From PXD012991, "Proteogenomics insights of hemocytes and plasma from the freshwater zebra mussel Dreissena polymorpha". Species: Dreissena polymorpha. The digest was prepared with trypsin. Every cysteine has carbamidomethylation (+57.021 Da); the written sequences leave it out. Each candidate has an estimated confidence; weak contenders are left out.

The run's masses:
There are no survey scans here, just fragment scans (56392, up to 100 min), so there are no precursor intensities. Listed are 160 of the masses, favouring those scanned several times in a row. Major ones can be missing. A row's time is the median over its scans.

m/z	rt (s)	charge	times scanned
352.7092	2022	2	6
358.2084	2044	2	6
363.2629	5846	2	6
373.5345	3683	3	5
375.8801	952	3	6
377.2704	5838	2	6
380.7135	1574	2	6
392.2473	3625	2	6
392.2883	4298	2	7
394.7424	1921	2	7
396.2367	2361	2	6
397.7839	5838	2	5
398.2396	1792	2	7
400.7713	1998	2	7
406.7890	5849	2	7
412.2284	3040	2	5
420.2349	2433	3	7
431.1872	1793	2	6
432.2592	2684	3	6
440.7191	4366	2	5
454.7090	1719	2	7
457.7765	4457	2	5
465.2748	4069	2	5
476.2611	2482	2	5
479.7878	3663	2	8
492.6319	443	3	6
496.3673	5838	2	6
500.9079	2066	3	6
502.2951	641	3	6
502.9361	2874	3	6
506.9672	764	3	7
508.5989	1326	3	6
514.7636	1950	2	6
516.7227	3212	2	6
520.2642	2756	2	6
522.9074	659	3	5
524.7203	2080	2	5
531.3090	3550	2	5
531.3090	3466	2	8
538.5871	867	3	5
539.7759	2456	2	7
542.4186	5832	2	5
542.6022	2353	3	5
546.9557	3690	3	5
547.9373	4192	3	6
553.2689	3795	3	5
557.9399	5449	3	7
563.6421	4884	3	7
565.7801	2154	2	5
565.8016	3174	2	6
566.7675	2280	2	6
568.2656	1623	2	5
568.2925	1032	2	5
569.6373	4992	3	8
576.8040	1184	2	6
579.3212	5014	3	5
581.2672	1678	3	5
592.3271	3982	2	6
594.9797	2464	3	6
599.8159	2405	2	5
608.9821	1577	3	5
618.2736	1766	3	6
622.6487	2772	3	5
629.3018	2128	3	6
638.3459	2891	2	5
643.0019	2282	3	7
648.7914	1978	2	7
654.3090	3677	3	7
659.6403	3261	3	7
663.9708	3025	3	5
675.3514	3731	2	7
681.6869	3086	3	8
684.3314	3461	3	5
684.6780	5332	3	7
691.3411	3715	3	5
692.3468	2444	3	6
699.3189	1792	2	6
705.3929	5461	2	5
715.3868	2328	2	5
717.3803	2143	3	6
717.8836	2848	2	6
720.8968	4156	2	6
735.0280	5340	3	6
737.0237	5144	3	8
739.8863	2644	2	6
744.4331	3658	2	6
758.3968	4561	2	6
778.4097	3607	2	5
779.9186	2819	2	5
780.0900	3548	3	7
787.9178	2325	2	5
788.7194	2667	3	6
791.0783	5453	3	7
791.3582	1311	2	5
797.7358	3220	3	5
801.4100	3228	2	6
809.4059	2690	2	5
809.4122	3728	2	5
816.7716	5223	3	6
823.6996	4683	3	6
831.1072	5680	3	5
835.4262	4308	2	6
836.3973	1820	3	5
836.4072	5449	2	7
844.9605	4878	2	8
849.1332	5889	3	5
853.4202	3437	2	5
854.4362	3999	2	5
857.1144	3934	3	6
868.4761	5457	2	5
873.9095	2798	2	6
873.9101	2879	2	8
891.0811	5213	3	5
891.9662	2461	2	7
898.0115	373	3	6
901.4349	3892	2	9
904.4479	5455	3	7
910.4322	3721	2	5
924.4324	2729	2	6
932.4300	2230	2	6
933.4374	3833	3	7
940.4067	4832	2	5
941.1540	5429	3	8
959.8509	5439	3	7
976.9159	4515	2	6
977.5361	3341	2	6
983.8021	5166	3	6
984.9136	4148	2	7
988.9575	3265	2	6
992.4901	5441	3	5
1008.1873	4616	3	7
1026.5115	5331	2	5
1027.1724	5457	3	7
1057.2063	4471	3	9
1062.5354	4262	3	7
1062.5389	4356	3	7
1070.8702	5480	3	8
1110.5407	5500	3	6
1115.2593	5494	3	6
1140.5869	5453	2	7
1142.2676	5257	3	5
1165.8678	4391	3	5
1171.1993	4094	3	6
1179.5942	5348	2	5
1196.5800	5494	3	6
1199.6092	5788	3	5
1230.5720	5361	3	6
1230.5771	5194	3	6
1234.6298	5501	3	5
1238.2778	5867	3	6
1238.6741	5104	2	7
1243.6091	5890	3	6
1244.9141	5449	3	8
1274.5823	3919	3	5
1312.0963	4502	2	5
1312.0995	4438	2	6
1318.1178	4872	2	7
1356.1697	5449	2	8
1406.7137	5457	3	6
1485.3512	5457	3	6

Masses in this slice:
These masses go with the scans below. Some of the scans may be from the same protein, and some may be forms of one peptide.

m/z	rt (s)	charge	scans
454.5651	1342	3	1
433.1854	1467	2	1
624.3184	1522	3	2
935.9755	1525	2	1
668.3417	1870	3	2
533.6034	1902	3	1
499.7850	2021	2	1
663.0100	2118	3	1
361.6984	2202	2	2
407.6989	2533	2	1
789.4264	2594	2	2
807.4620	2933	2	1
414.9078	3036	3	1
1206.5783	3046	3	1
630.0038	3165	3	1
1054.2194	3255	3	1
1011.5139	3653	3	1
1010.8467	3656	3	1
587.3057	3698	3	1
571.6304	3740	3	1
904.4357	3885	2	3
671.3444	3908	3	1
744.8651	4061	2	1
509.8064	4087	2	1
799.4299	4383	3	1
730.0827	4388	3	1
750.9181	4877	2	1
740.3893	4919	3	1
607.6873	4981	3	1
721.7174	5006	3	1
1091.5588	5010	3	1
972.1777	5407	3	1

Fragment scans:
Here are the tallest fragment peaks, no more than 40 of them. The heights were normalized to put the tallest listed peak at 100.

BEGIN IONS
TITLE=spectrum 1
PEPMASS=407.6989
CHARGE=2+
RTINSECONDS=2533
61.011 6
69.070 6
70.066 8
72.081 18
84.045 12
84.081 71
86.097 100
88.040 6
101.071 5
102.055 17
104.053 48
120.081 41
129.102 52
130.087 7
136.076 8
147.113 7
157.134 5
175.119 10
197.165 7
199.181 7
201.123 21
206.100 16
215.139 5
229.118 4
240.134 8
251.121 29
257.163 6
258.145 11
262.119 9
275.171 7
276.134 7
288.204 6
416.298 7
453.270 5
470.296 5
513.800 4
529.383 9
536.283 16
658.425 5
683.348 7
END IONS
Peak identities: 84.045 [Imm-Q-NH3], 84.081 [Imm-K-NH3], 101.071 [Imm-Q], 104.053 [Imm-M], 120.081 [Imm-F], 129.102 [y1-H2O], 130.087 [y1-NH3], 147.113 [y1], 240.134 [y4^2], 251.121 [a2], 257.163 [y2-H2O], 258.145 [y2-NH3], 262.119 [internal FGG], 275.171 [y2], 536.283 [y5], 683.348 [y6]
Suggested sequence: MFGGFQK - high
From: S-formylglutathione hydrolase (DPMN_143380, A0A9D4JJM2)

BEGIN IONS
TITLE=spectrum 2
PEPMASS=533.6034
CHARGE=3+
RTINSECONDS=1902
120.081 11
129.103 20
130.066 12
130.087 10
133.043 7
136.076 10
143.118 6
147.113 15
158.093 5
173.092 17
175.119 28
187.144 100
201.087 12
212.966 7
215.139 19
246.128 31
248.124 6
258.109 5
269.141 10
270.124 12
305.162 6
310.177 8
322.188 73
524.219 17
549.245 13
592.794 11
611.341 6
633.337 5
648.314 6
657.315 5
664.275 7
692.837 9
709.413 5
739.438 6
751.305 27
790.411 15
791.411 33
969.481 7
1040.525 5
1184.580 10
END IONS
Peak identities: 129.103 [y1-H2O], 130.087 [y1-NH3], 136.076 [Imm-Y], 147.113 [y1], 187.144 [a2], 215.139 [b2], 258.109 [internal AEG], 310.177 [y2], 592.794 [y11^2], 611.341 [y5], 648.314 [y12-H2O^2], 657.315 [y12^2], 692.837 [y13^2], 739.438 [y6], 969.481 [y8], 1040.525 [y9], 1184.580 [y11]
Suggested sequence: TLAEGSADDKSLTYK - high
From: Peptidyl-prolyl cis-trans isomerase (DPMN_109591, A0A9D4QN57)

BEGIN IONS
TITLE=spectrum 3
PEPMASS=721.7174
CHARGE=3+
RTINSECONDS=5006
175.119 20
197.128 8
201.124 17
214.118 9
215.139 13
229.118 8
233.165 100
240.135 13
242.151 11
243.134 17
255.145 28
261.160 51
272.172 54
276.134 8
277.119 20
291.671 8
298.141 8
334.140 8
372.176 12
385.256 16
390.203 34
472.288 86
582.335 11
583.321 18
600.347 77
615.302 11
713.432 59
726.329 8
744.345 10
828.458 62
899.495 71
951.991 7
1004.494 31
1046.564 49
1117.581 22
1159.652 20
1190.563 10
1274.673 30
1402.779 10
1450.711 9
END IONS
Peak identities: 175.119 [y1], 201.124 [internal SL], 215.139 [internal EL-CO], 229.118 [internal DL], 233.165 [a2], 242.151 [internal LQ], 243.134 [internal EL], 255.145 [y2-NH3], 261.160 [b2], 272.172 [y2], 277.119 [internal FE], 291.671 [y5-H2O^2], 334.140 [internal FAD], 372.176 [internal ELE], 385.256 [y3], 390.203 [b3], 472.288 [y4], 582.335 [y5-H2O], 583.321 [y5-NH3], 600.347 [y5], 713.432 [y6], 828.458 [y7], 899.495 [y8], 951.991 [y16^2], 1004.494 [b8], 1046.564 [y9], 1117.581 [b9], 1159.652 [y10], 1274.673 [y11], 1402.779 [y12], 1450.711 [b12]
Suggested sequence: LFELEEKDLFADLQSLPR - high
From: Achaete scute target 1 (DPMN_089034, A0A9D4KXE8)

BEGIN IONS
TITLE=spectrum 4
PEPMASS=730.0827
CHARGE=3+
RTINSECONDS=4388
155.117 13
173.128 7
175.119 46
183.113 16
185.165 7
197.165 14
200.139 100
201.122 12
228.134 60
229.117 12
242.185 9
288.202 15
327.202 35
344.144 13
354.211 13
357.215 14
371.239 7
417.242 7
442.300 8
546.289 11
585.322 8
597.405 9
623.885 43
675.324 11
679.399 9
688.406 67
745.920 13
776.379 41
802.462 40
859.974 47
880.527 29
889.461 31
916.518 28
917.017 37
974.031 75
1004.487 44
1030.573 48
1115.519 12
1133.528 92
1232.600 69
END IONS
Peak identities: 175.119 [y1], 201.122 [internal LD-CO], 229.117 [internal LD], 242.185 [b2], 344.144 [internal DID], 354.211 [y3-NH3], 357.215 [b3], 371.239 [y3], 585.322 [b5], 597.405 [y5], 623.885 [y11^2], 679.399 [y12-H2O^2], 688.406 [y12^2], 745.920 [y13^2], 802.462 [y14^2], 859.974 [y15^2], 880.527 [y8], 916.518 [y16^2], 917.017 [y16^2 M+1], 974.031 [y17^2], 1030.573 [y18^2]
Suggested sequence: KLDIDLDEPLRPGEILPVR - high
From: AP-3 complex subunit delta domain-containing protein (DPMN_085914, A0A9D4BKP6)
Further peaks fit a co-eluting peptide: NLVEDITEEEIR/2 at m/z 730.37, with 228.134 [b2], 288.202 [y2], 327.202 [b3], 417.242 [y3], 546.289 [y4], 776.379 [y6], 889.461 [y7], 1004.487 [y8], 1133.528 [y9], 1232.600 [y10]

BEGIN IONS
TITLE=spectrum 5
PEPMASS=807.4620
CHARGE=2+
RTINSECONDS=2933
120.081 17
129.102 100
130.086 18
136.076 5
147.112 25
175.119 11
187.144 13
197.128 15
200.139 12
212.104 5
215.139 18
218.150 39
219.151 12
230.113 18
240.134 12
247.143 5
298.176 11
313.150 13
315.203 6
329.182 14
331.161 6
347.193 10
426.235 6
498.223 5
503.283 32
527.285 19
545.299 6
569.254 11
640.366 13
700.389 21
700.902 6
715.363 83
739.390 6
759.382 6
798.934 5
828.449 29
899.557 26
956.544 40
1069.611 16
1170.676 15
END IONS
Peak identities: 129.102 [y1-H2O], 130.086 [y1-NH3], 147.112 [y1], 187.144 [a2], 197.128 [b2-H2O], 200.139 [y2-H2O], 212.104 [internal TQ-H2O], 215.139 [b2], 218.150 [y2], 230.113 [internal TQ], 298.176 [b3-H2O], 313.150 [internal TTQ-H2O], 329.182 [y3-H2O], 331.161 [internal TTQ], 347.193 [y3], 426.235 [b4-H2O], 498.223 [internal PDGVE], 503.283 [y5], 527.285 [b5-H2O], 545.299 [b5], 569.254 [internal PDGVEA], 640.366 [b6-H2O], 700.389 [y13^2], 715.363 [y7], 828.449 [y8], 899.557 [b8], 956.544 [y9], 1170.676 [y11]
Suggested sequence: LTTQTIKIPDGVEAK - high
From: Large ribosomal subunit protein uL6 (DPMN_097829, A0A9D4LCF1)

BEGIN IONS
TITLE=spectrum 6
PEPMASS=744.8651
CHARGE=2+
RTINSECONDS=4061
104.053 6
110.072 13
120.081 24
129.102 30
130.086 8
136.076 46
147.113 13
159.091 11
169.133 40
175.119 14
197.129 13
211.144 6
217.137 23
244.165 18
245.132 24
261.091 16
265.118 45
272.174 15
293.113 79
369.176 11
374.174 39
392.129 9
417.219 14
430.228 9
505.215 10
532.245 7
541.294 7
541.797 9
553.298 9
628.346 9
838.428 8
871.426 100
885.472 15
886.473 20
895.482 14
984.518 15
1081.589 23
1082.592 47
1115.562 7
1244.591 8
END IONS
Peak identities: 104.053 [Imm-M], 175.119 [y1], 217.137 [a2], 245.132 [b2], 374.174 [b3], 392.129 [internal MEM], 417.219 [y3], 505.215 [b4], 532.245 [y4], 871.426 [y7], 984.518 [y8], 1244.591 [y10]
Suggested sequence: LMEMIPLEDQNR - high
From: Achaete scute target 1 (DPMN_089034, A0A9D4KXE8)

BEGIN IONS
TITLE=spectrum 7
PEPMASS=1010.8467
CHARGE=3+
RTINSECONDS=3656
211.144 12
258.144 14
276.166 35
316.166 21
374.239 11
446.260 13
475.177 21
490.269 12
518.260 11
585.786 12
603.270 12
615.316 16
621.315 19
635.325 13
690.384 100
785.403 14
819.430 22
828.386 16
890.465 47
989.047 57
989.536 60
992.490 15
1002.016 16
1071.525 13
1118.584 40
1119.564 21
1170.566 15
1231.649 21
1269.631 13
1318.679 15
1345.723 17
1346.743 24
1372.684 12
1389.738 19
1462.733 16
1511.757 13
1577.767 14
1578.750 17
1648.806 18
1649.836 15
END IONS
Peak identities: 258.144 [y2-H2O], 316.166 [internal PFA], 446.260 [y4], 475.177 [b5], 585.786 [b11^2], 603.270 [b6], 635.325 [b12^2], 690.384 [y6], 819.430 [y7], 828.386 [b8], 890.465 [y8], 989.536 [y9], 1071.525 [b10], 1118.584 [y10], 1170.566 [b11], 1231.649 [y11], 1269.631 [b12], 1318.679 [y12], 1462.733 [y14], 1577.767 [y15], 1648.806 [y16]
Suggested sequence: TGSNDKPQKDVVIADSGSLEVAEPFAVEK - high
From: Peptidyl-prolyl cis-trans isomerase (DPMN_109591, A0A9D4QN57)

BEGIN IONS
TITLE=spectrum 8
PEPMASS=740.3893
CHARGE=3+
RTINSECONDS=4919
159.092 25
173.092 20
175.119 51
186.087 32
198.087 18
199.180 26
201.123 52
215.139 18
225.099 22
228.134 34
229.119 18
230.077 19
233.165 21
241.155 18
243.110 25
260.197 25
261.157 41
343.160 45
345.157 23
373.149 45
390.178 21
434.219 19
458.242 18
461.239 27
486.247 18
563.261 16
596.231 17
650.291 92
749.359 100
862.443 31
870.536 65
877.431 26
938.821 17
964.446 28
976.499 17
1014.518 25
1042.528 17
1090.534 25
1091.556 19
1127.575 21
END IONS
Peak identities: 215.139 [y4-NH3^2], 225.099 [b2-H2O], 243.110 [b2], 260.197 [y2], 373.149 [b3-NH3], 390.178 [b3], 870.536 [y8]
Suggested sequence: QNFLLFDMTTHPLVDSVIK isolated at M+1 - low
From: Golgi phosphoprotein 3 (DPMN_116458, A0A9D4KPG8), if the peptide is right

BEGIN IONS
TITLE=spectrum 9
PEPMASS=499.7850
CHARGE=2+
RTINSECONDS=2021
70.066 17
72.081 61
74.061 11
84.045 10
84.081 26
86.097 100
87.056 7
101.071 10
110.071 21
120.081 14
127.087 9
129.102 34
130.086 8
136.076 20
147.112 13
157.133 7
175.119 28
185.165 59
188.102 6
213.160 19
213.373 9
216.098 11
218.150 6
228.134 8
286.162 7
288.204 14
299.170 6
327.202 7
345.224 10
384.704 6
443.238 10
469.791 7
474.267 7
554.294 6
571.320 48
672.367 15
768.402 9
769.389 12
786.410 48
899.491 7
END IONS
Peak identities: 70.066 [Imm-P], 72.081 [Imm-V], 74.061 [Imm-T], 84.045 [Imm-E-H2O], 86.097 [Imm-L/I], 87.056 [Imm-N], 175.119 [y1], 185.165 [a2], 188.102 [internal NT-CO], 213.160 [b2], 216.098 [internal NT], 228.134 [internal LN], 286.162 [y5^2], 327.202 [b3], 345.224 [y3], 384.704 [y7-H2O^2], 474.267 [y4], 554.294 [y5-NH3], 571.320 [y5], 672.367 [y6], 768.402 [y7-H2O], 769.389 [y7-NH3], 786.410 [y7], 899.491 [y8]
Suggested sequence: VLNTPEVAR - high
From: Achaete scute target 1 (DPMN_089034, A0A9D4KXE8)

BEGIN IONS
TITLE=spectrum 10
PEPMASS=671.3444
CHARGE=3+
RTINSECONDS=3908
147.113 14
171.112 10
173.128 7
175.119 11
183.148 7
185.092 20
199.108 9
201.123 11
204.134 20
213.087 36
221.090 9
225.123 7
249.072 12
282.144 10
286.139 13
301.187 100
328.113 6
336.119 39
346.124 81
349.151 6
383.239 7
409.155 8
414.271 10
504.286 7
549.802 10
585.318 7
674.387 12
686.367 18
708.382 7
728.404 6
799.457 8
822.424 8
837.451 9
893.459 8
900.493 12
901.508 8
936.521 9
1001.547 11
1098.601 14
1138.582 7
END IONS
Peak identities: 249.072 [y2], 286.139 [internal LDG], 328.113 [y3-H2O], 346.124 [y3], 504.286 [b4], 674.387 [b6], 837.451 [b7], 936.521 [b8], 1138.582 [b10]
Suggested sequence: KFLDGIYVSDKTTVVPDD - fairly high
From: Large ribosomal subunit protein uL6 (DPMN_097829, A0A9D4LCF1)

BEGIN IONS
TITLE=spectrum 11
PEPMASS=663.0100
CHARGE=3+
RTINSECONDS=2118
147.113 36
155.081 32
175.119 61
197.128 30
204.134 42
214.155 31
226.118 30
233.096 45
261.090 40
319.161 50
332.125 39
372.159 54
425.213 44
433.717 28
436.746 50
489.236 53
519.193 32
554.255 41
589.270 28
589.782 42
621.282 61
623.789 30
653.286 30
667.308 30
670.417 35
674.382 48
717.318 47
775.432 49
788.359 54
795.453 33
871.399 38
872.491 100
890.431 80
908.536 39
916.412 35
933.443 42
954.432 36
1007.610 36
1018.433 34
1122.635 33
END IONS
Peak identities: 147.113 [y1], 226.118 [internal PGA], 233.096 [a2], 261.090 [b2], 332.125 [b3], 436.746 [y8^2], 674.382 [y6], 775.432 [y7], 872.491 [y8], 890.431 [b8]
Suggested sequence: MEAVKTETPGAPTSNVQVK - fairly high
From: tRNA-binding domain-containing protein (DPMN_060387, A0A9D4C5N4)

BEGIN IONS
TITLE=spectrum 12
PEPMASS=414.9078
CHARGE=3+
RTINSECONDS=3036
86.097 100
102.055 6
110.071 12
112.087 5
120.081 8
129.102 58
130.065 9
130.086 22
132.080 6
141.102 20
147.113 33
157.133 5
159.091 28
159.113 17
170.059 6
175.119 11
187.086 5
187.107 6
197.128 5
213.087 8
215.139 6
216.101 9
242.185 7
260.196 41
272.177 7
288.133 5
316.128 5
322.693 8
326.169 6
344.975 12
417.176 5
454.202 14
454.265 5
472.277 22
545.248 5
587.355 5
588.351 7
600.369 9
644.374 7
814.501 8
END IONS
Peak identities: 86.097 [Imm-L/I], 102.055 [Imm-E], 129.102 [y1-H2O], 130.086 [y1-NH3], 147.113 [y1], 159.091 [Imm-W], 197.128 [internal TI-H2O], 213.087 [internal PD], 215.139 [internal TI], 242.185 [y2-H2O], 260.196 [y2], 272.177 [a2], 288.133 [internal WE-CO], 316.128 [internal WE], 326.169 [internal PDL], 417.176 [internal WET], 454.265 [y4-H2O], 472.277 [y4], 600.369 [y5], 814.501 [y7]
Suggested sequence: IWETIKPDLK - high
From: tRNA-binding domain-containing protein (DPMN_060387, A0A9D4C5N4)

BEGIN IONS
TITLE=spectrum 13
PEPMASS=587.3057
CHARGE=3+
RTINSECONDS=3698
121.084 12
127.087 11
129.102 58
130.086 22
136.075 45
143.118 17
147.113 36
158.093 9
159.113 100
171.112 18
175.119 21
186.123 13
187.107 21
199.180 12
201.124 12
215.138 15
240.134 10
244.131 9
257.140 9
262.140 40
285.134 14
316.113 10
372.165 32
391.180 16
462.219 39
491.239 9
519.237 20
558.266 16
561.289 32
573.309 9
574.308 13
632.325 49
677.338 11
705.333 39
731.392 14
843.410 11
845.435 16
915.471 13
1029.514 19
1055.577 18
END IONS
Peak identities: 129.102 [y1-H2O], 130.086 [y1-NH3], 136.075 [Imm-Y], 143.118 [internal VA-CO], 147.113 [y1], 159.113 [a2], 171.112 [internal VA], 187.107 [b2], 244.131 [y2-H2O], 257.140 [internal HF-CO], 262.140 [y2], 285.134 [internal HF], 316.113 [internal AED], 372.165 [internal YAH], 391.180 [y3], 462.219 [y4], 519.237 [internal YAHF], 558.266 [b5], 561.289 [y5], 632.325 [y6], 677.338 [a6], 705.333 [b6], 731.392 [y7], 845.435 [y8], 915.471 [b8], 1029.514 [b9], 1055.577 [y10]
Suggested sequence: SVYAHFPINVAVAEDK - high
From: Large ribosomal subunit protein uL6 (DPMN_097829, A0A9D4LCF1)

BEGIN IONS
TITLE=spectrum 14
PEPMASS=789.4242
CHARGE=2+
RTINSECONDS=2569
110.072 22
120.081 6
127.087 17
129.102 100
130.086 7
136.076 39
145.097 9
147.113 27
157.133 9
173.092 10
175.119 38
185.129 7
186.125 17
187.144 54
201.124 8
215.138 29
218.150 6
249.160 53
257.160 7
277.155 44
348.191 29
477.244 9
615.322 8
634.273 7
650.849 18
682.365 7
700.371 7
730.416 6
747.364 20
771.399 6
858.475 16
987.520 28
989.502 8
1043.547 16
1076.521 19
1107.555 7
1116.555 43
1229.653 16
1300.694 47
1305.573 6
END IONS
Peak identities: 136.076 [Imm-Y], 157.133 [internal IA-CO], 175.119 [y1], 185.129 [internal IA], 249.160 [a2], 277.155 [b2], 348.191 [b3], 615.322 [y10^2], 650.849 [y11^2], 730.416 [y6], 858.475 [y7], 987.520 [y8], 1116.555 [y9], 1229.653 [y10], 1300.694 [y11]
Suggested sequence: YIALEEQEKNALR isolated at M+1 - fairly high

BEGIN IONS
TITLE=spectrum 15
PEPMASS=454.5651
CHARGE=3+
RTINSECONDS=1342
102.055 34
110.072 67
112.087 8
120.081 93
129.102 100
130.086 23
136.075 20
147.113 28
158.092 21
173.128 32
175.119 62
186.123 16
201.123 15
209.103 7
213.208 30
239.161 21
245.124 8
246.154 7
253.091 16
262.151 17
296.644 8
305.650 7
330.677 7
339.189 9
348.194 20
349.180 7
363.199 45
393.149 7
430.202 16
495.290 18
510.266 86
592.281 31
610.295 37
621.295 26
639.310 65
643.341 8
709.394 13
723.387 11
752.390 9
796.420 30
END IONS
Peak identities: 102.055 [Imm-E], 110.072 [Imm-H], 112.087 [Imm-R-NH3], 120.081 [Imm-F], 158.092 [y1-NH3], 175.119 [y1], 209.103 [internal AH], 245.124 [y2-NH3], 253.091 [internal HD], 262.151 [y2], 296.644 [b6-H2O^2], 305.650 [b6^2], 363.199 [y3], 510.266 [y4], 592.281 [b6-H2O], 610.295 [b6], 621.295 [y5-H2O], 639.310 [y5], 752.390 [y6]
Suggested sequence: KAHDGTIEFTSR - high
From: non-specific serine/threonine protein kinase (DPMN_096915, A0A9D4LAT0)

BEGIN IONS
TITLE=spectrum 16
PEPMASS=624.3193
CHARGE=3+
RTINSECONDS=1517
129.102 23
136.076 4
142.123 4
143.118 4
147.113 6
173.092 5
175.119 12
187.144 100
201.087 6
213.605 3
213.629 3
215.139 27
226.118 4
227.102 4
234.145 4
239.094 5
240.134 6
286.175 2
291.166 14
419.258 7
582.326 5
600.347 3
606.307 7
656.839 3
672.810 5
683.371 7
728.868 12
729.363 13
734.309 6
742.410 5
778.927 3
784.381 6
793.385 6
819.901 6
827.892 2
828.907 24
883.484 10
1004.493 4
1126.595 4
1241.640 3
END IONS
Relative to scan 2, this peptide measures about 272.15 Da heavier. Recurring here: scan 2's b2 and y1. Shifted by that mass, divided by the ion's charge: that scan's y2 to 582.326 (y5 here), y5 to 883.484 (y8 here), y8 to 1241.640 (y11 here), y11^2 to 728.868 (y14^2 here), y12^2 to 793.385 (y15^2 here).
Peak identities: 129.102 [y1-H2O], 136.076 [Imm-Y], 147.113 [y1], 173.092 [internal AE-CO], 187.144 [a2], 201.087 [internal AE], 215.139 [b2], 234.145 [y2], 286.175 [b3], 291.166 [y3], 419.258 [y4], 582.326 [y5], 656.839 [y12^2], 683.371 [y6], 728.868 [y14^2], 729.363 [y14^2 M+1], 784.381 [y15-H2O^2], 793.385 [y15^2], 819.901 [y16-H2O^2], 828.907 [y16^2], 883.484 [y8], 1241.640 [y11]
Suggested sequence: TLAEGSADDKSLTYKGSK - high
From: Peptidyl-prolyl cis-trans isomerase (DPMN_109591, A0A9D4QN57)

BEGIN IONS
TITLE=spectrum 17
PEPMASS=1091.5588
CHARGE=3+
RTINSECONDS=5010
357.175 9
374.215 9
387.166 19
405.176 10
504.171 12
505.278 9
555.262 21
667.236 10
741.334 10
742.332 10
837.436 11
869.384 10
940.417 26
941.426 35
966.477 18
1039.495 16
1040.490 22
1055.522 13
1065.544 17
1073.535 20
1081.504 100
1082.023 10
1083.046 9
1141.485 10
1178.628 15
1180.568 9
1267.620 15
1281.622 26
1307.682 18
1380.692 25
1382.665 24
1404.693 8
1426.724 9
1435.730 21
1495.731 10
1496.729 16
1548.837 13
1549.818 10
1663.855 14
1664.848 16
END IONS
Peak identities: no ion series assigned
Suggested sequence: unassigned

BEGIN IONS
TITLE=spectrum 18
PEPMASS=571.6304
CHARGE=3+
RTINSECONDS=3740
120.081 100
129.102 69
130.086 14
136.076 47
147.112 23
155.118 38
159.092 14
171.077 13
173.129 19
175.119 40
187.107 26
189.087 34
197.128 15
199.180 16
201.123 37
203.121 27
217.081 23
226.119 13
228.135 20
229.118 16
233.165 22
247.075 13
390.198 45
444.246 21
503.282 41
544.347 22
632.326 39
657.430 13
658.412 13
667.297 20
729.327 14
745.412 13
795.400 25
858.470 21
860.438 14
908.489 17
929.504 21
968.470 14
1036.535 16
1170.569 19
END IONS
Peak identities: 120.081 [Imm-F], 129.102 [y1-H2O], 130.086 [y1-NH3], 136.076 [Imm-Y], 147.112 [y1], 173.129 [a2], 189.087 [internal TD-CO], 201.123 [b2], 217.081 [internal TD], 228.135 [internal IGG], 229.118 [internal DI], 390.198 [y4], 444.246 [b4], 503.282 [y5], 632.326 [y6], 745.412 [y7], 860.438 [y8], 968.470 [b8], 1170.569 [y10]
Suggested sequence: VTDKVYFDIEIGGEK - high
From: Peptidyl-prolyl cis-trans isomerase (DPMN_109591, A0A9D4QN57)

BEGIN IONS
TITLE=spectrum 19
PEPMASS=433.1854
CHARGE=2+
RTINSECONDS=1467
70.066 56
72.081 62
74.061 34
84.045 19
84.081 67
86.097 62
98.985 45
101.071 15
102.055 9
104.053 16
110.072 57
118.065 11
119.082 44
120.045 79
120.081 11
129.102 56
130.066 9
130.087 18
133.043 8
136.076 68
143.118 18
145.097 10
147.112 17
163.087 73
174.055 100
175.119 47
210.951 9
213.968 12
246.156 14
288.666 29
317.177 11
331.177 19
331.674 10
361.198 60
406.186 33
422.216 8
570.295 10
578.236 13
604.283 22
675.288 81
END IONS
Peak identities: 74.061 [a1], 133.043 [Imm-C(cam)], 175.119 [y1], 361.198 [y2], 604.283 [y5]
Suggested sequence: TCGADWR - low
From: EGF-like domain-containing protein (DPMN_134243, A0A9D4FZI2), if the peptide is right

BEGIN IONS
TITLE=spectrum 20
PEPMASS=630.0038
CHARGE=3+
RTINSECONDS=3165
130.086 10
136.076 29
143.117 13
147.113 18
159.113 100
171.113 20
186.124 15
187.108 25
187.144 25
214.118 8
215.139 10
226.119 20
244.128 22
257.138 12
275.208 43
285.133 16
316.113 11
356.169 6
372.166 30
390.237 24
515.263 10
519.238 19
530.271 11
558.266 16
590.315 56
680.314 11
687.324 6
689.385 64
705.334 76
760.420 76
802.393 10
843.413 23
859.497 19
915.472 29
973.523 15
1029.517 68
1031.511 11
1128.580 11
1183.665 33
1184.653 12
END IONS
Compared with scan 13, this peptide measures about 128.09 Da heavier. Recurring here: that scan's b2, b5, b6, b8, b9 and y1. Moved by the same mass: scan 13's y2 to 390.237 (y3 here), y4 to 590.315 (y5 here), y5 to 689.385 (y6 here), y6 to 760.420 (y7 here), y7 to 859.497 (y8 here).
Peak identities: 130.086 [y1-NH3], 136.076 [Imm-Y], 143.117 [internal VA-CO], 147.113 [y1], 159.113 [a2], 171.113 [internal VA], 186.124 [internal NV-CO], 187.108 [b2], 214.118 [internal NV], 244.128 [internal DK], 257.138 [internal HF-CO], 275.208 [y2], 285.133 [internal HF], 316.113 [internal AED], 356.169 [internal AHF], 372.166 [internal YAH], 390.237 [y3], 515.263 [b9^2], 519.238 [internal YAHF], 530.271 [a5], 558.266 [b5], 590.315 [y5], 687.324 [b6-H2O], 689.385 [y6], 705.334 [b6], 760.420 [y7], 802.393 [b7], 859.497 [y8], 915.472 [b8], 973.523 [y9], 1029.517 [b9], 1128.580 [b10], 1183.665 [y11]
Suggested sequence: SVYAHFPINVAVAEDKK - high
From: Large ribosomal subunit protein uL6 (DPMN_097829, A0A9D4LCF1)

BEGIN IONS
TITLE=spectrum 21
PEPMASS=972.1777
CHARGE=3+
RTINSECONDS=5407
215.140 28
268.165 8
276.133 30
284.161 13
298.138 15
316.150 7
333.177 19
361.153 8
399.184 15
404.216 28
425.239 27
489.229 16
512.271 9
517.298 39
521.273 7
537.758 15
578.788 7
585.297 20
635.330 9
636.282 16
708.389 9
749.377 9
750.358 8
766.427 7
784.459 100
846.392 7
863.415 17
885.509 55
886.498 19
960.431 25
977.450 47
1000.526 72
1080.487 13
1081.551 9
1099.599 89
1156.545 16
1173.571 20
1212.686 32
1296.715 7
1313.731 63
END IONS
Peak identities: 215.140 [internal IT], 268.165 [internal PGI], 276.133 [b2], 316.150 [y3-NH3], 333.177 [y3], 361.153 [internal CSL], 404.216 [y4], 425.239 [internal PVLD], 512.271 [internal PVLDS], 517.298 [y5], 636.282 [b5], 784.459 [y8], 846.392 [b7-NH3], 863.415 [b7], 885.509 [y9], 960.431 [b8-NH3], 977.450 [b8], 1000.526 [y10], 1099.599 [y11], 1156.545 [b10-NH3], 1173.571 [b10], 1212.686 [y12], 1296.715 [y13-NH3], 1313.731 [y13]
Suggested sequence: FQCSLLNNPVLDSITIVDTPGILAGEK - high
From: Achaete scute target 1 (DPMN_089034, A0A9D4KXE8)

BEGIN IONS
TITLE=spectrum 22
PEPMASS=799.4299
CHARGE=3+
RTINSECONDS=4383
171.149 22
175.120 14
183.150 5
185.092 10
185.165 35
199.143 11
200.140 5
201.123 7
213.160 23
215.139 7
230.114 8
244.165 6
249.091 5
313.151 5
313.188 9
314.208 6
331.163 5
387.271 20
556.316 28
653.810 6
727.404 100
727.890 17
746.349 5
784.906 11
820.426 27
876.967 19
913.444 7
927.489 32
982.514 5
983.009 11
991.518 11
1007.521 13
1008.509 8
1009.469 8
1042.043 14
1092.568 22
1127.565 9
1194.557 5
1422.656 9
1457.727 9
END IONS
Peak identities: 175.120 [y1], 185.165 [a2], 213.160 [b2], 215.139 [internal LT], 230.114 [internal TQ], 313.151 [internal TTQ-H2O], 314.208 [b3], 331.163 [internal TTQ], 387.271 [y3], 556.316 [y10^2], 727.404 [y7], 784.906 [y14^2], 820.426 [y15^2], 876.967 [y16^2], 927.489 [y17^2], 982.514 [y18-H2O^2], 983.009 [y18-NH3^2], 991.518 [y18^2], 1042.043 [y19^2], 1092.568 [y20^2]
Suggested sequence: VLTTQTLADINDLRDPGADIVR - high
From: Uncharacterized protein (DPMN_149128, A0A9D4J4F7)

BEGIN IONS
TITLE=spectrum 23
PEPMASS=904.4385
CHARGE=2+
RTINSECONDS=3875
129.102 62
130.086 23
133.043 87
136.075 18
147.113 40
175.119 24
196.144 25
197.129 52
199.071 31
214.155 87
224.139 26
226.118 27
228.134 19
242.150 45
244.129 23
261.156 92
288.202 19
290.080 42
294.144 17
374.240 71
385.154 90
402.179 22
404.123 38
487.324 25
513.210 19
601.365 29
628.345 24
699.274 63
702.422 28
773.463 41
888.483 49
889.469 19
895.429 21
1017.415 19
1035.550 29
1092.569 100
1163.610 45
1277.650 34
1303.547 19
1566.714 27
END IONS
Peak identities: 129.102 [y1-H2O], 130.086 [y1-NH3], 133.043 [Imm-C(cam)], 147.113 [y1], 214.155 [a2], 224.139 [b2-H2O], 228.134 [internal NI], 242.150 [b2], 244.129 [y2-NH3], 261.156 [y2], 290.080 [internal CE], 374.240 [y3], 385.154 [b3-NH3], 402.179 [b3], 404.123 [internal CEN], 487.324 [y4], 513.210 [b4-H2O], 601.365 [y5], 699.274 [b6-NH3], 702.422 [y6], 888.483 [y8], 895.429 [prec-H2O^2], 1017.415 [b9-H2O], 1035.550 [y9], 1092.569 [y10], 1163.610 [y11], 1277.650 [y12], 1303.547 [b12-H2O], 1566.714 [y14]
Suggested sequence: QLCENAGFDATNILNK - high
From: TCP-1-eta (DPMN_098691, A0A9D4R5Q7)

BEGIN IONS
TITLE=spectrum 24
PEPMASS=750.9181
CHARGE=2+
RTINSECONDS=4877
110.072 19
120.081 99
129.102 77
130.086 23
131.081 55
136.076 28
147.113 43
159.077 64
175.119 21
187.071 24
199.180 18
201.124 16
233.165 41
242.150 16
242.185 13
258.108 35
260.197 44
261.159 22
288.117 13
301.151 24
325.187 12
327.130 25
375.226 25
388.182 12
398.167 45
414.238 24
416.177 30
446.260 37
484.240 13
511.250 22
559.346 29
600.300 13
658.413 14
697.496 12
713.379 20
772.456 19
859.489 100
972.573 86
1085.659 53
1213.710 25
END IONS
Peak identities: 129.102 [y1-H2O], 130.086 [y1-NH3], 131.081 [a2], 147.113 [y1], 159.077 [b2], 187.071 [internal EG], 201.124 [internal LS], 242.150 [internal GAL], 242.185 [y2-H2O], 258.108 [internal AEG], 260.197 [y2], 288.117 [b3], 301.151 [internal SNV], 327.130 [b4-H2O], 375.226 [y3], 388.182 [a5], 398.167 [b5-H2O], 414.238 [internal LSNV], 416.177 [b5], 446.260 [y4], 511.250 [b6-H2O], 559.346 [y5], 658.413 [y6], 772.456 [y7], 859.489 [y8], 972.573 [y9], 1085.659 [y10], 1213.710 [y12]
Suggested sequence: SAEGALLSNVLADIK - high
From: AP-3 complex subunit delta domain-containing protein (DPMN_085914, A0A9D4BKP6)

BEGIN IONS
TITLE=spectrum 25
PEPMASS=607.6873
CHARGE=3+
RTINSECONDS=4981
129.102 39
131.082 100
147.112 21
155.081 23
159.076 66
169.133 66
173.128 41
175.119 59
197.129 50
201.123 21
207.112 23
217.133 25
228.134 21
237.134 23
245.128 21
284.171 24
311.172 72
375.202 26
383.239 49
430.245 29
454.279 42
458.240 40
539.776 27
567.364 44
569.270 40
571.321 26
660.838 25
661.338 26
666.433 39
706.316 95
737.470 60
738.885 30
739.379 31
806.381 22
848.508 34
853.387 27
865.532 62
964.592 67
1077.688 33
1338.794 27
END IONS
Peak identities: 129.102 [y1-H2O], 131.082 [a2], 147.112 [y1], 159.076 [b2], 169.133 [internal PV-CO], 197.129 [internal PV], 228.134 [internal VQ], 237.134 [internal HV], 311.172 [internal PVN], 375.202 [internal NFL], 383.239 [y3], 454.279 [y4], 458.240 [internal PVNF], 567.364 [y5], 666.433 [y6], 737.470 [y7], 848.508 [y8-NH3], 865.532 [y8], 964.592 [y9], 1077.688 [y10], 1338.794 [y12]
Suggested sequence: SAQPVNFLVQAVLAHVK - high
From: Uncharacterized protein (DPMN_149128, A0A9D4J4F7)

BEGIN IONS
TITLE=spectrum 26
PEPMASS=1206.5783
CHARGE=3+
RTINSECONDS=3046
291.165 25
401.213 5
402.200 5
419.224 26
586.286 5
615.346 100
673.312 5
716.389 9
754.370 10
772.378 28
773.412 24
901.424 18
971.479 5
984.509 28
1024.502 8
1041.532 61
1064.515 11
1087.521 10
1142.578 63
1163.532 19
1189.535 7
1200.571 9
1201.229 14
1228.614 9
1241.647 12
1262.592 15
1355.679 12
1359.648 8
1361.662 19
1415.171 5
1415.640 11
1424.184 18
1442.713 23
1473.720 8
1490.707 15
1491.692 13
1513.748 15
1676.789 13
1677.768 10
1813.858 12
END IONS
Peak identities: 291.165 [y3], 401.213 [y4-H2O], 402.200 [y4-NH3], 419.224 [y4], 615.346 [y6], 673.312 [b7], 716.389 [y7], 754.370 [b8-H2O], 772.378 [b8], 773.412 [y8], 901.424 [b9], 971.479 [y20^2], 984.509 [y10], 1024.502 [y11-NH3], 1041.532 [y11], 1064.515 [y22^2], 1142.578 [y12], 1163.532 [b11], 1200.571 [prec-H2O^3], 1241.647 [y13], 1262.592 [b12], 1355.679 [y14], 1361.662 [b13], 1415.171 [y28-NH3^2], 1442.713 [y15], 1490.707 [b14], 1513.748 [y16], 1676.789 [b16], 1813.858 [y19]
Suggested sequence: SVGDGEKVEFDVVEGEKGNEASNVTGPNGTPVQGSK - high
From: CSD domain-containing protein (DPMN_129478, A0A9D4K0K4)

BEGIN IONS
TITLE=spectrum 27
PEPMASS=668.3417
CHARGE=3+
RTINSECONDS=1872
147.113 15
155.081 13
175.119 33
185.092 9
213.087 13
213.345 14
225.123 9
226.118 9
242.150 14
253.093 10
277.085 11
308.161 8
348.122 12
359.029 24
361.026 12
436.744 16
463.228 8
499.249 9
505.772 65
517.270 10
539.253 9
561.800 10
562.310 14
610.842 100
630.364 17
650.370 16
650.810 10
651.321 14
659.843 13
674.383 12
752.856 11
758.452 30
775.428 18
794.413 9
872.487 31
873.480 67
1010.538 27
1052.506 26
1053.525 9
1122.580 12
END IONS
Against scan 11, the neutral mass is about 16.00 Da heavier. The peaks in common include that scan's y1, y6, y7, y8 and y8^2. Shifted by that mass: scan 11's b2 to 277.085, b3 to 348.122.
Peak identities: 147.113 [y1], 213.087 [b2-CH4SO], 277.085 [b2], 348.122 [b3], 436.744 [y8^2], 674.383 [y6], 775.428 [y7], 872.487 [y8]
Suggested sequence: M(+15.99)EAVKTETPGAPTSNVQVK - fairly high
From: tRNA-binding domain-containing protein (DPMN_060387, A0A9D4C5N4)

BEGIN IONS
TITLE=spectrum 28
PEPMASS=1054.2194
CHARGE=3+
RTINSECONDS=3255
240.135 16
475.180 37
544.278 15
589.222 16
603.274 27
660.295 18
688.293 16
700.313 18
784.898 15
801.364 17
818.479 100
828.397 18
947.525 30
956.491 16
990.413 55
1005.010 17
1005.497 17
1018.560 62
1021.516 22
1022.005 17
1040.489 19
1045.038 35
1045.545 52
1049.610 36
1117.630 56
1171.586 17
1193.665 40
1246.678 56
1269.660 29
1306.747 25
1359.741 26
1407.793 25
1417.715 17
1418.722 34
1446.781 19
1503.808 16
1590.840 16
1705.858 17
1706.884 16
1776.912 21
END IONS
Peak identities: 475.180 [b5], 544.278 [internal PFAVE], 603.274 [b6], 700.313 [b7], 784.898 [b15^2], 818.479 [y7], 828.397 [b8], 947.525 [y8], 956.491 [b9], 1018.560 [y9], 1021.516 [b20^2], 1117.630 [y10], 1246.678 [y11], 1269.660 [b12], 1359.741 [y12], 1446.781 [y13], 1503.808 [y14], 1590.840 [y15], 1705.858 [y16], 1776.912 [y17]
Suggested sequence: TGSNDKPQKDVVIADSGSLEVAEPFAVEKK isolated at M+2 - high
From: Peptidyl-prolyl cis-trans isomerase (DPMN_109591, A0A9D4QN57)

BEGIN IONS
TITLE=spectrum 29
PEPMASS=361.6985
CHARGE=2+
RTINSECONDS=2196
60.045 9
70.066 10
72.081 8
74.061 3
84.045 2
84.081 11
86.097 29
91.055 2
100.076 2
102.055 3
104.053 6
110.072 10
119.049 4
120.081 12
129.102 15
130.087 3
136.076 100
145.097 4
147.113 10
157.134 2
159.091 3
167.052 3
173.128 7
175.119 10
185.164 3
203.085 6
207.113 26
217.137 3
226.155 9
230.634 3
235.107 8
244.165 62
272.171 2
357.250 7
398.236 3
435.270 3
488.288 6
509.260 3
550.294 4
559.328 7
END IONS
Peak identities: no ion series assigned
Suggested sequence: unassigned

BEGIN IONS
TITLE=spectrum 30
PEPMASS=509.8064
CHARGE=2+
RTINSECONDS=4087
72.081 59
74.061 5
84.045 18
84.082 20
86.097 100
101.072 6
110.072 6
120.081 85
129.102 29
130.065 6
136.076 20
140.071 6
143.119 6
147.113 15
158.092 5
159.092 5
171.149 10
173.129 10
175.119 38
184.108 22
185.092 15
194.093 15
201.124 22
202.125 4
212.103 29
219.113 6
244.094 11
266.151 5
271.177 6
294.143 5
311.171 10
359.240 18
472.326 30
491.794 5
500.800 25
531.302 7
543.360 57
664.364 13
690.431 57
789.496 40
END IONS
Peak identities: 72.081 [Imm-V], 74.061 [Imm-T], 84.045 [Imm-Q-NH3], 86.097 [Imm-L/I], 101.072 [a1], 120.081 [Imm-F], 158.092 [y1-NH3], 173.129 [internal TV-CO], 175.119 [y1], 201.124 [internal TV], 212.103 [b2-H2O], 219.113 [internal FA], 271.177 [y2-NH3], 311.171 [b3-H2O], 359.240 [y3], 472.326 [y4], 500.800 [prec-H2O^2], 543.360 [y5], 690.431 [y6], 789.496 [y7]
Suggested sequence: QTVFALALR - high
From: non-specific serine/threonine protein kinase (DPMN_096915, A0A9D4LAT0)

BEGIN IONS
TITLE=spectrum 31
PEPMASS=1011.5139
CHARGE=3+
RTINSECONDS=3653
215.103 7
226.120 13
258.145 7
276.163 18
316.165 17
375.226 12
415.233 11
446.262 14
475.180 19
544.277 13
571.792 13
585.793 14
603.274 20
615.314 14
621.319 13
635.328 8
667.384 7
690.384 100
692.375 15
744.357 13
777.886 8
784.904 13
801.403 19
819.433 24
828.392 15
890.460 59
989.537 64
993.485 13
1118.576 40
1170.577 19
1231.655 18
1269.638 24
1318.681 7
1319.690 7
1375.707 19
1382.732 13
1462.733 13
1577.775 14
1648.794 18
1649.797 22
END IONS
Peak identities: 215.103 [internal DV], 226.120 [internal PQ], 258.145 [y2-H2O], 316.165 [internal PFA], 375.226 [y3], 415.233 [internal PFAV], 446.262 [y4], 475.180 [b5], 544.277 [internal PFAVE], 585.793 [b11^2], 603.274 [b6], 635.328 [b12^2], 667.384 [internal PQKDVV], 690.384 [y6], 784.904 [b15^2], 801.403 [y7-H2O], 819.433 [y7], 828.392 [b8], 890.460 [y8], 989.537 [y9], 1118.576 [y10], 1170.577 [b11], 1231.655 [y11], 1269.638 [b12], 1318.681 [y12], 1319.690 [y12 M+1], 1375.707 [y13], 1382.732 [b13], 1462.733 [y14], 1577.775 [y15], 1648.794 [y16], 1649.797 [y16 M+1]
Suggested sequence: TGSNDKPQKDVVIADSGSLEVAEPFAVEK isolated at M+2 - high
From: Peptidyl-prolyl cis-trans isomerase (DPMN_109591, A0A9D4QN57)

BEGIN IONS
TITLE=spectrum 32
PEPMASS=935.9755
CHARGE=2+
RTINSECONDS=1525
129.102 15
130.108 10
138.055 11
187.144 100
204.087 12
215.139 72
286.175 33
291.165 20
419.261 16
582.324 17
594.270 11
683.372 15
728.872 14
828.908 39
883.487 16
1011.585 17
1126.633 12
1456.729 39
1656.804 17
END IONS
The same neutral mass as scan 16, in a different charge state and at about the same time. Shared peaks include that scan's b3, y3, y4, y5, y6, y8, y14^2 and y16^2.
Peak identities: 129.102 [y1-H2O], 187.144 [a2], 215.139 [b2], 286.175 [b3], 291.165 [y3], 419.261 [y4], 582.324 [y5], 683.372 [y6], 728.872 [y14^2], 828.908 [y16^2], 883.487 [y8], 1011.585 [y9], 1456.729 [y14], 1656.804 [y16]
Suggested sequence: TLAEGSADDKSLTYKGSK - high
From: Peptidyl-prolyl cis-trans isomerase (DPMN_109591, A0A9D4QN57)

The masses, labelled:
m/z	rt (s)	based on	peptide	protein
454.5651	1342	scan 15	KAHDGTIEFTSR	non-specific serine/threonine protein kinase (A0A9D4LAT0)
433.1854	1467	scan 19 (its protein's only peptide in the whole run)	TCGADWR (uncertain)	EGF-like domain-containing protein (A0A9D4FZI2), if the peptide is right (rests on one peptide)
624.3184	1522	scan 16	TLAEGSADDKSLTYKGSK	Peptidyl-prolyl cis-trans isomerase (A0A9D4QN57)
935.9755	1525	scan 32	TLAEGSADDKSLTYKGSK	Peptidyl-prolyl cis-trans isomerase (A0A9D4QN57)
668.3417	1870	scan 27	M(+15.99)EAVKTETPGAPTSNVQVK	tRNA-binding domain-containing protein (A0A9D4C5N4)
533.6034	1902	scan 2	TLAEGSADDKSLTYK	Peptidyl-prolyl cis-trans isomerase (A0A9D4QN57)
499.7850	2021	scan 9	VLNTPEVAR	Achaete scute target 1 (A0A9D4KXE8)
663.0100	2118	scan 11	MEAVKTETPGAPTSNVQVK	tRNA-binding domain-containing protein (A0A9D4C5N4)
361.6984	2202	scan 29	no label	-
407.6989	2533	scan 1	MFGGFQK	S-formylglutathione hydrolase (A0A9D4JJM2)
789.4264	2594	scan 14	YIALEEQEKNALR isolated at M+1	-
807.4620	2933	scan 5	LTTQTIKIPDGVEAK	Large ribosomal subunit protein uL6 (A0A9D4LCF1)
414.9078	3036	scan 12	IWETIKPDLK	tRNA-binding domain-containing protein (A0A9D4C5N4)
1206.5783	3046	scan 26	SVGDGEKVEFDVVEGEKGNEASNVTGPNGTPVQGSK	CSD domain-containing protein (A0A9D4K0K4)
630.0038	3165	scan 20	SVYAHFPINVAVAEDKK	Large ribosomal subunit protein uL6 (A0A9D4LCF1)
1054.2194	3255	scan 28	TGSNDKPQKDVVIADSGSLEVAEPFAVEKK isolated at M+2	Peptidyl-prolyl cis-trans isomerase (A0A9D4QN57)
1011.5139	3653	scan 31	TGSNDKPQKDVVIADSGSLEVAEPFAVEK isolated at M+2	Peptidyl-prolyl cis-trans isomerase (A0A9D4QN57)
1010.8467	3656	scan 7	TGSNDKPQKDVVIADSGSLEVAEPFAVEK	Peptidyl-prolyl cis-trans isomerase (A0A9D4QN57)
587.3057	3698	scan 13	SVYAHFPINVAVAEDK	Large ribosomal subunit protein uL6 (A0A9D4LCF1)
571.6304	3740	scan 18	VTDKVYFDIEIGGEK	Peptidyl-prolyl cis-trans isomerase (A0A9D4QN57)
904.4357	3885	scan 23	QLCENAGFDATNILNK	TCP-1-eta (A0A9D4R5Q7)
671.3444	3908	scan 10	KFLDGIYVSDKTTVVPDD	Large ribosomal subunit protein uL6 (A0A9D4LCF1)
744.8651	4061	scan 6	LMEMIPLEDQNR	Achaete scute target 1 (A0A9D4KXE8)
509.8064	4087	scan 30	QTVFALALR	non-specific serine/threonine protein kinase (A0A9D4LAT0)
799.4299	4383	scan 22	VLTTQTLADINDLRDPGADIVR	Uncharacterized protein (A0A9D4J4F7)
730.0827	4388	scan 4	KLDIDLDEPLRPGEILPVR	AP-3 complex subunit delta domain-containing protein (A0A9D4BKP6)
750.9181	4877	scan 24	SAEGALLSNVLADIK	AP-3 complex subunit delta domain-containing protein (A0A9D4BKP6)
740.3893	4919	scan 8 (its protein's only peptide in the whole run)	QNFLLFDMTTHPLVDSVIK isolated at M+1 (only a guess)	Golgi phosphoprotein 3 (A0A9D4KPG8), if the peptide is right (rests on one peptide)
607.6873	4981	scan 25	SAQPVNFLVQAVLAHVK	Uncharacterized protein (A0A9D4J4F7)
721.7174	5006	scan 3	LFELEEKDLFADLQSLPR	Achaete scute target 1 (A0A9D4KXE8)
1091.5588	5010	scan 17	no label	-
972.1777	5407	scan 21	FQCSLLNNPVLDSITIVDTPGILAGEK	Achaete scute target 1 (A0A9D4KXE8)

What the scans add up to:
- Scans 2, 7, 16, 18, 28, 31 and 32: 5 peptides of Peptidyl-prolyl cis-trans isomerase (DPMN_109591, A0A9D4QN57). These scans cover residues 29-43, 65-82 and 177-206 of its 210 residues.
- Scans 3, 6, 9 and 21: 4 peptides of Achaete scute target 1 (DPMN_089034, A0A9D4KXE8). These scans cover residues 134-160, 241-249, 268-285 and 391-402 of its 538 residues.
- Scans 4 and 24: 2 peptides of AP-3 complex subunit delta domain-containing protein (DPMN_085914, A0A9D4BKP6). These scans cover residues 821-839 and 1261-1275 of its 1283 residues.
- Scans 5, 10, 13 and 20: 4 peptides of Large ribosomal subunit protein uL6 (DPMN_097829, A0A9D4LCF1). These scans cover residues 5-19, 92-108 and 172-189 of its 189 residues.
- Scans 11, 12 and 27: 2 peptides of tRNA-binding domain-containing protein (DPMN_060387, A0A9D4C5N4). These scans cover residues 121-139 and 307-316 of its 349 residues.
- Scans 15 and 30: 2 peptides of non-specific serine/threonine protein kinase (DPMN_096915, A0A9D4LAT0). These scans cover residues 157-165 and 228-239 of its 254 residues.
- Scans 22 and 25: 2 peptides of Uncharacterized protein (DPMN_149128, A0A9D4J4F7). These scans cover residues 43-64 and 572-588 of its 684 residues.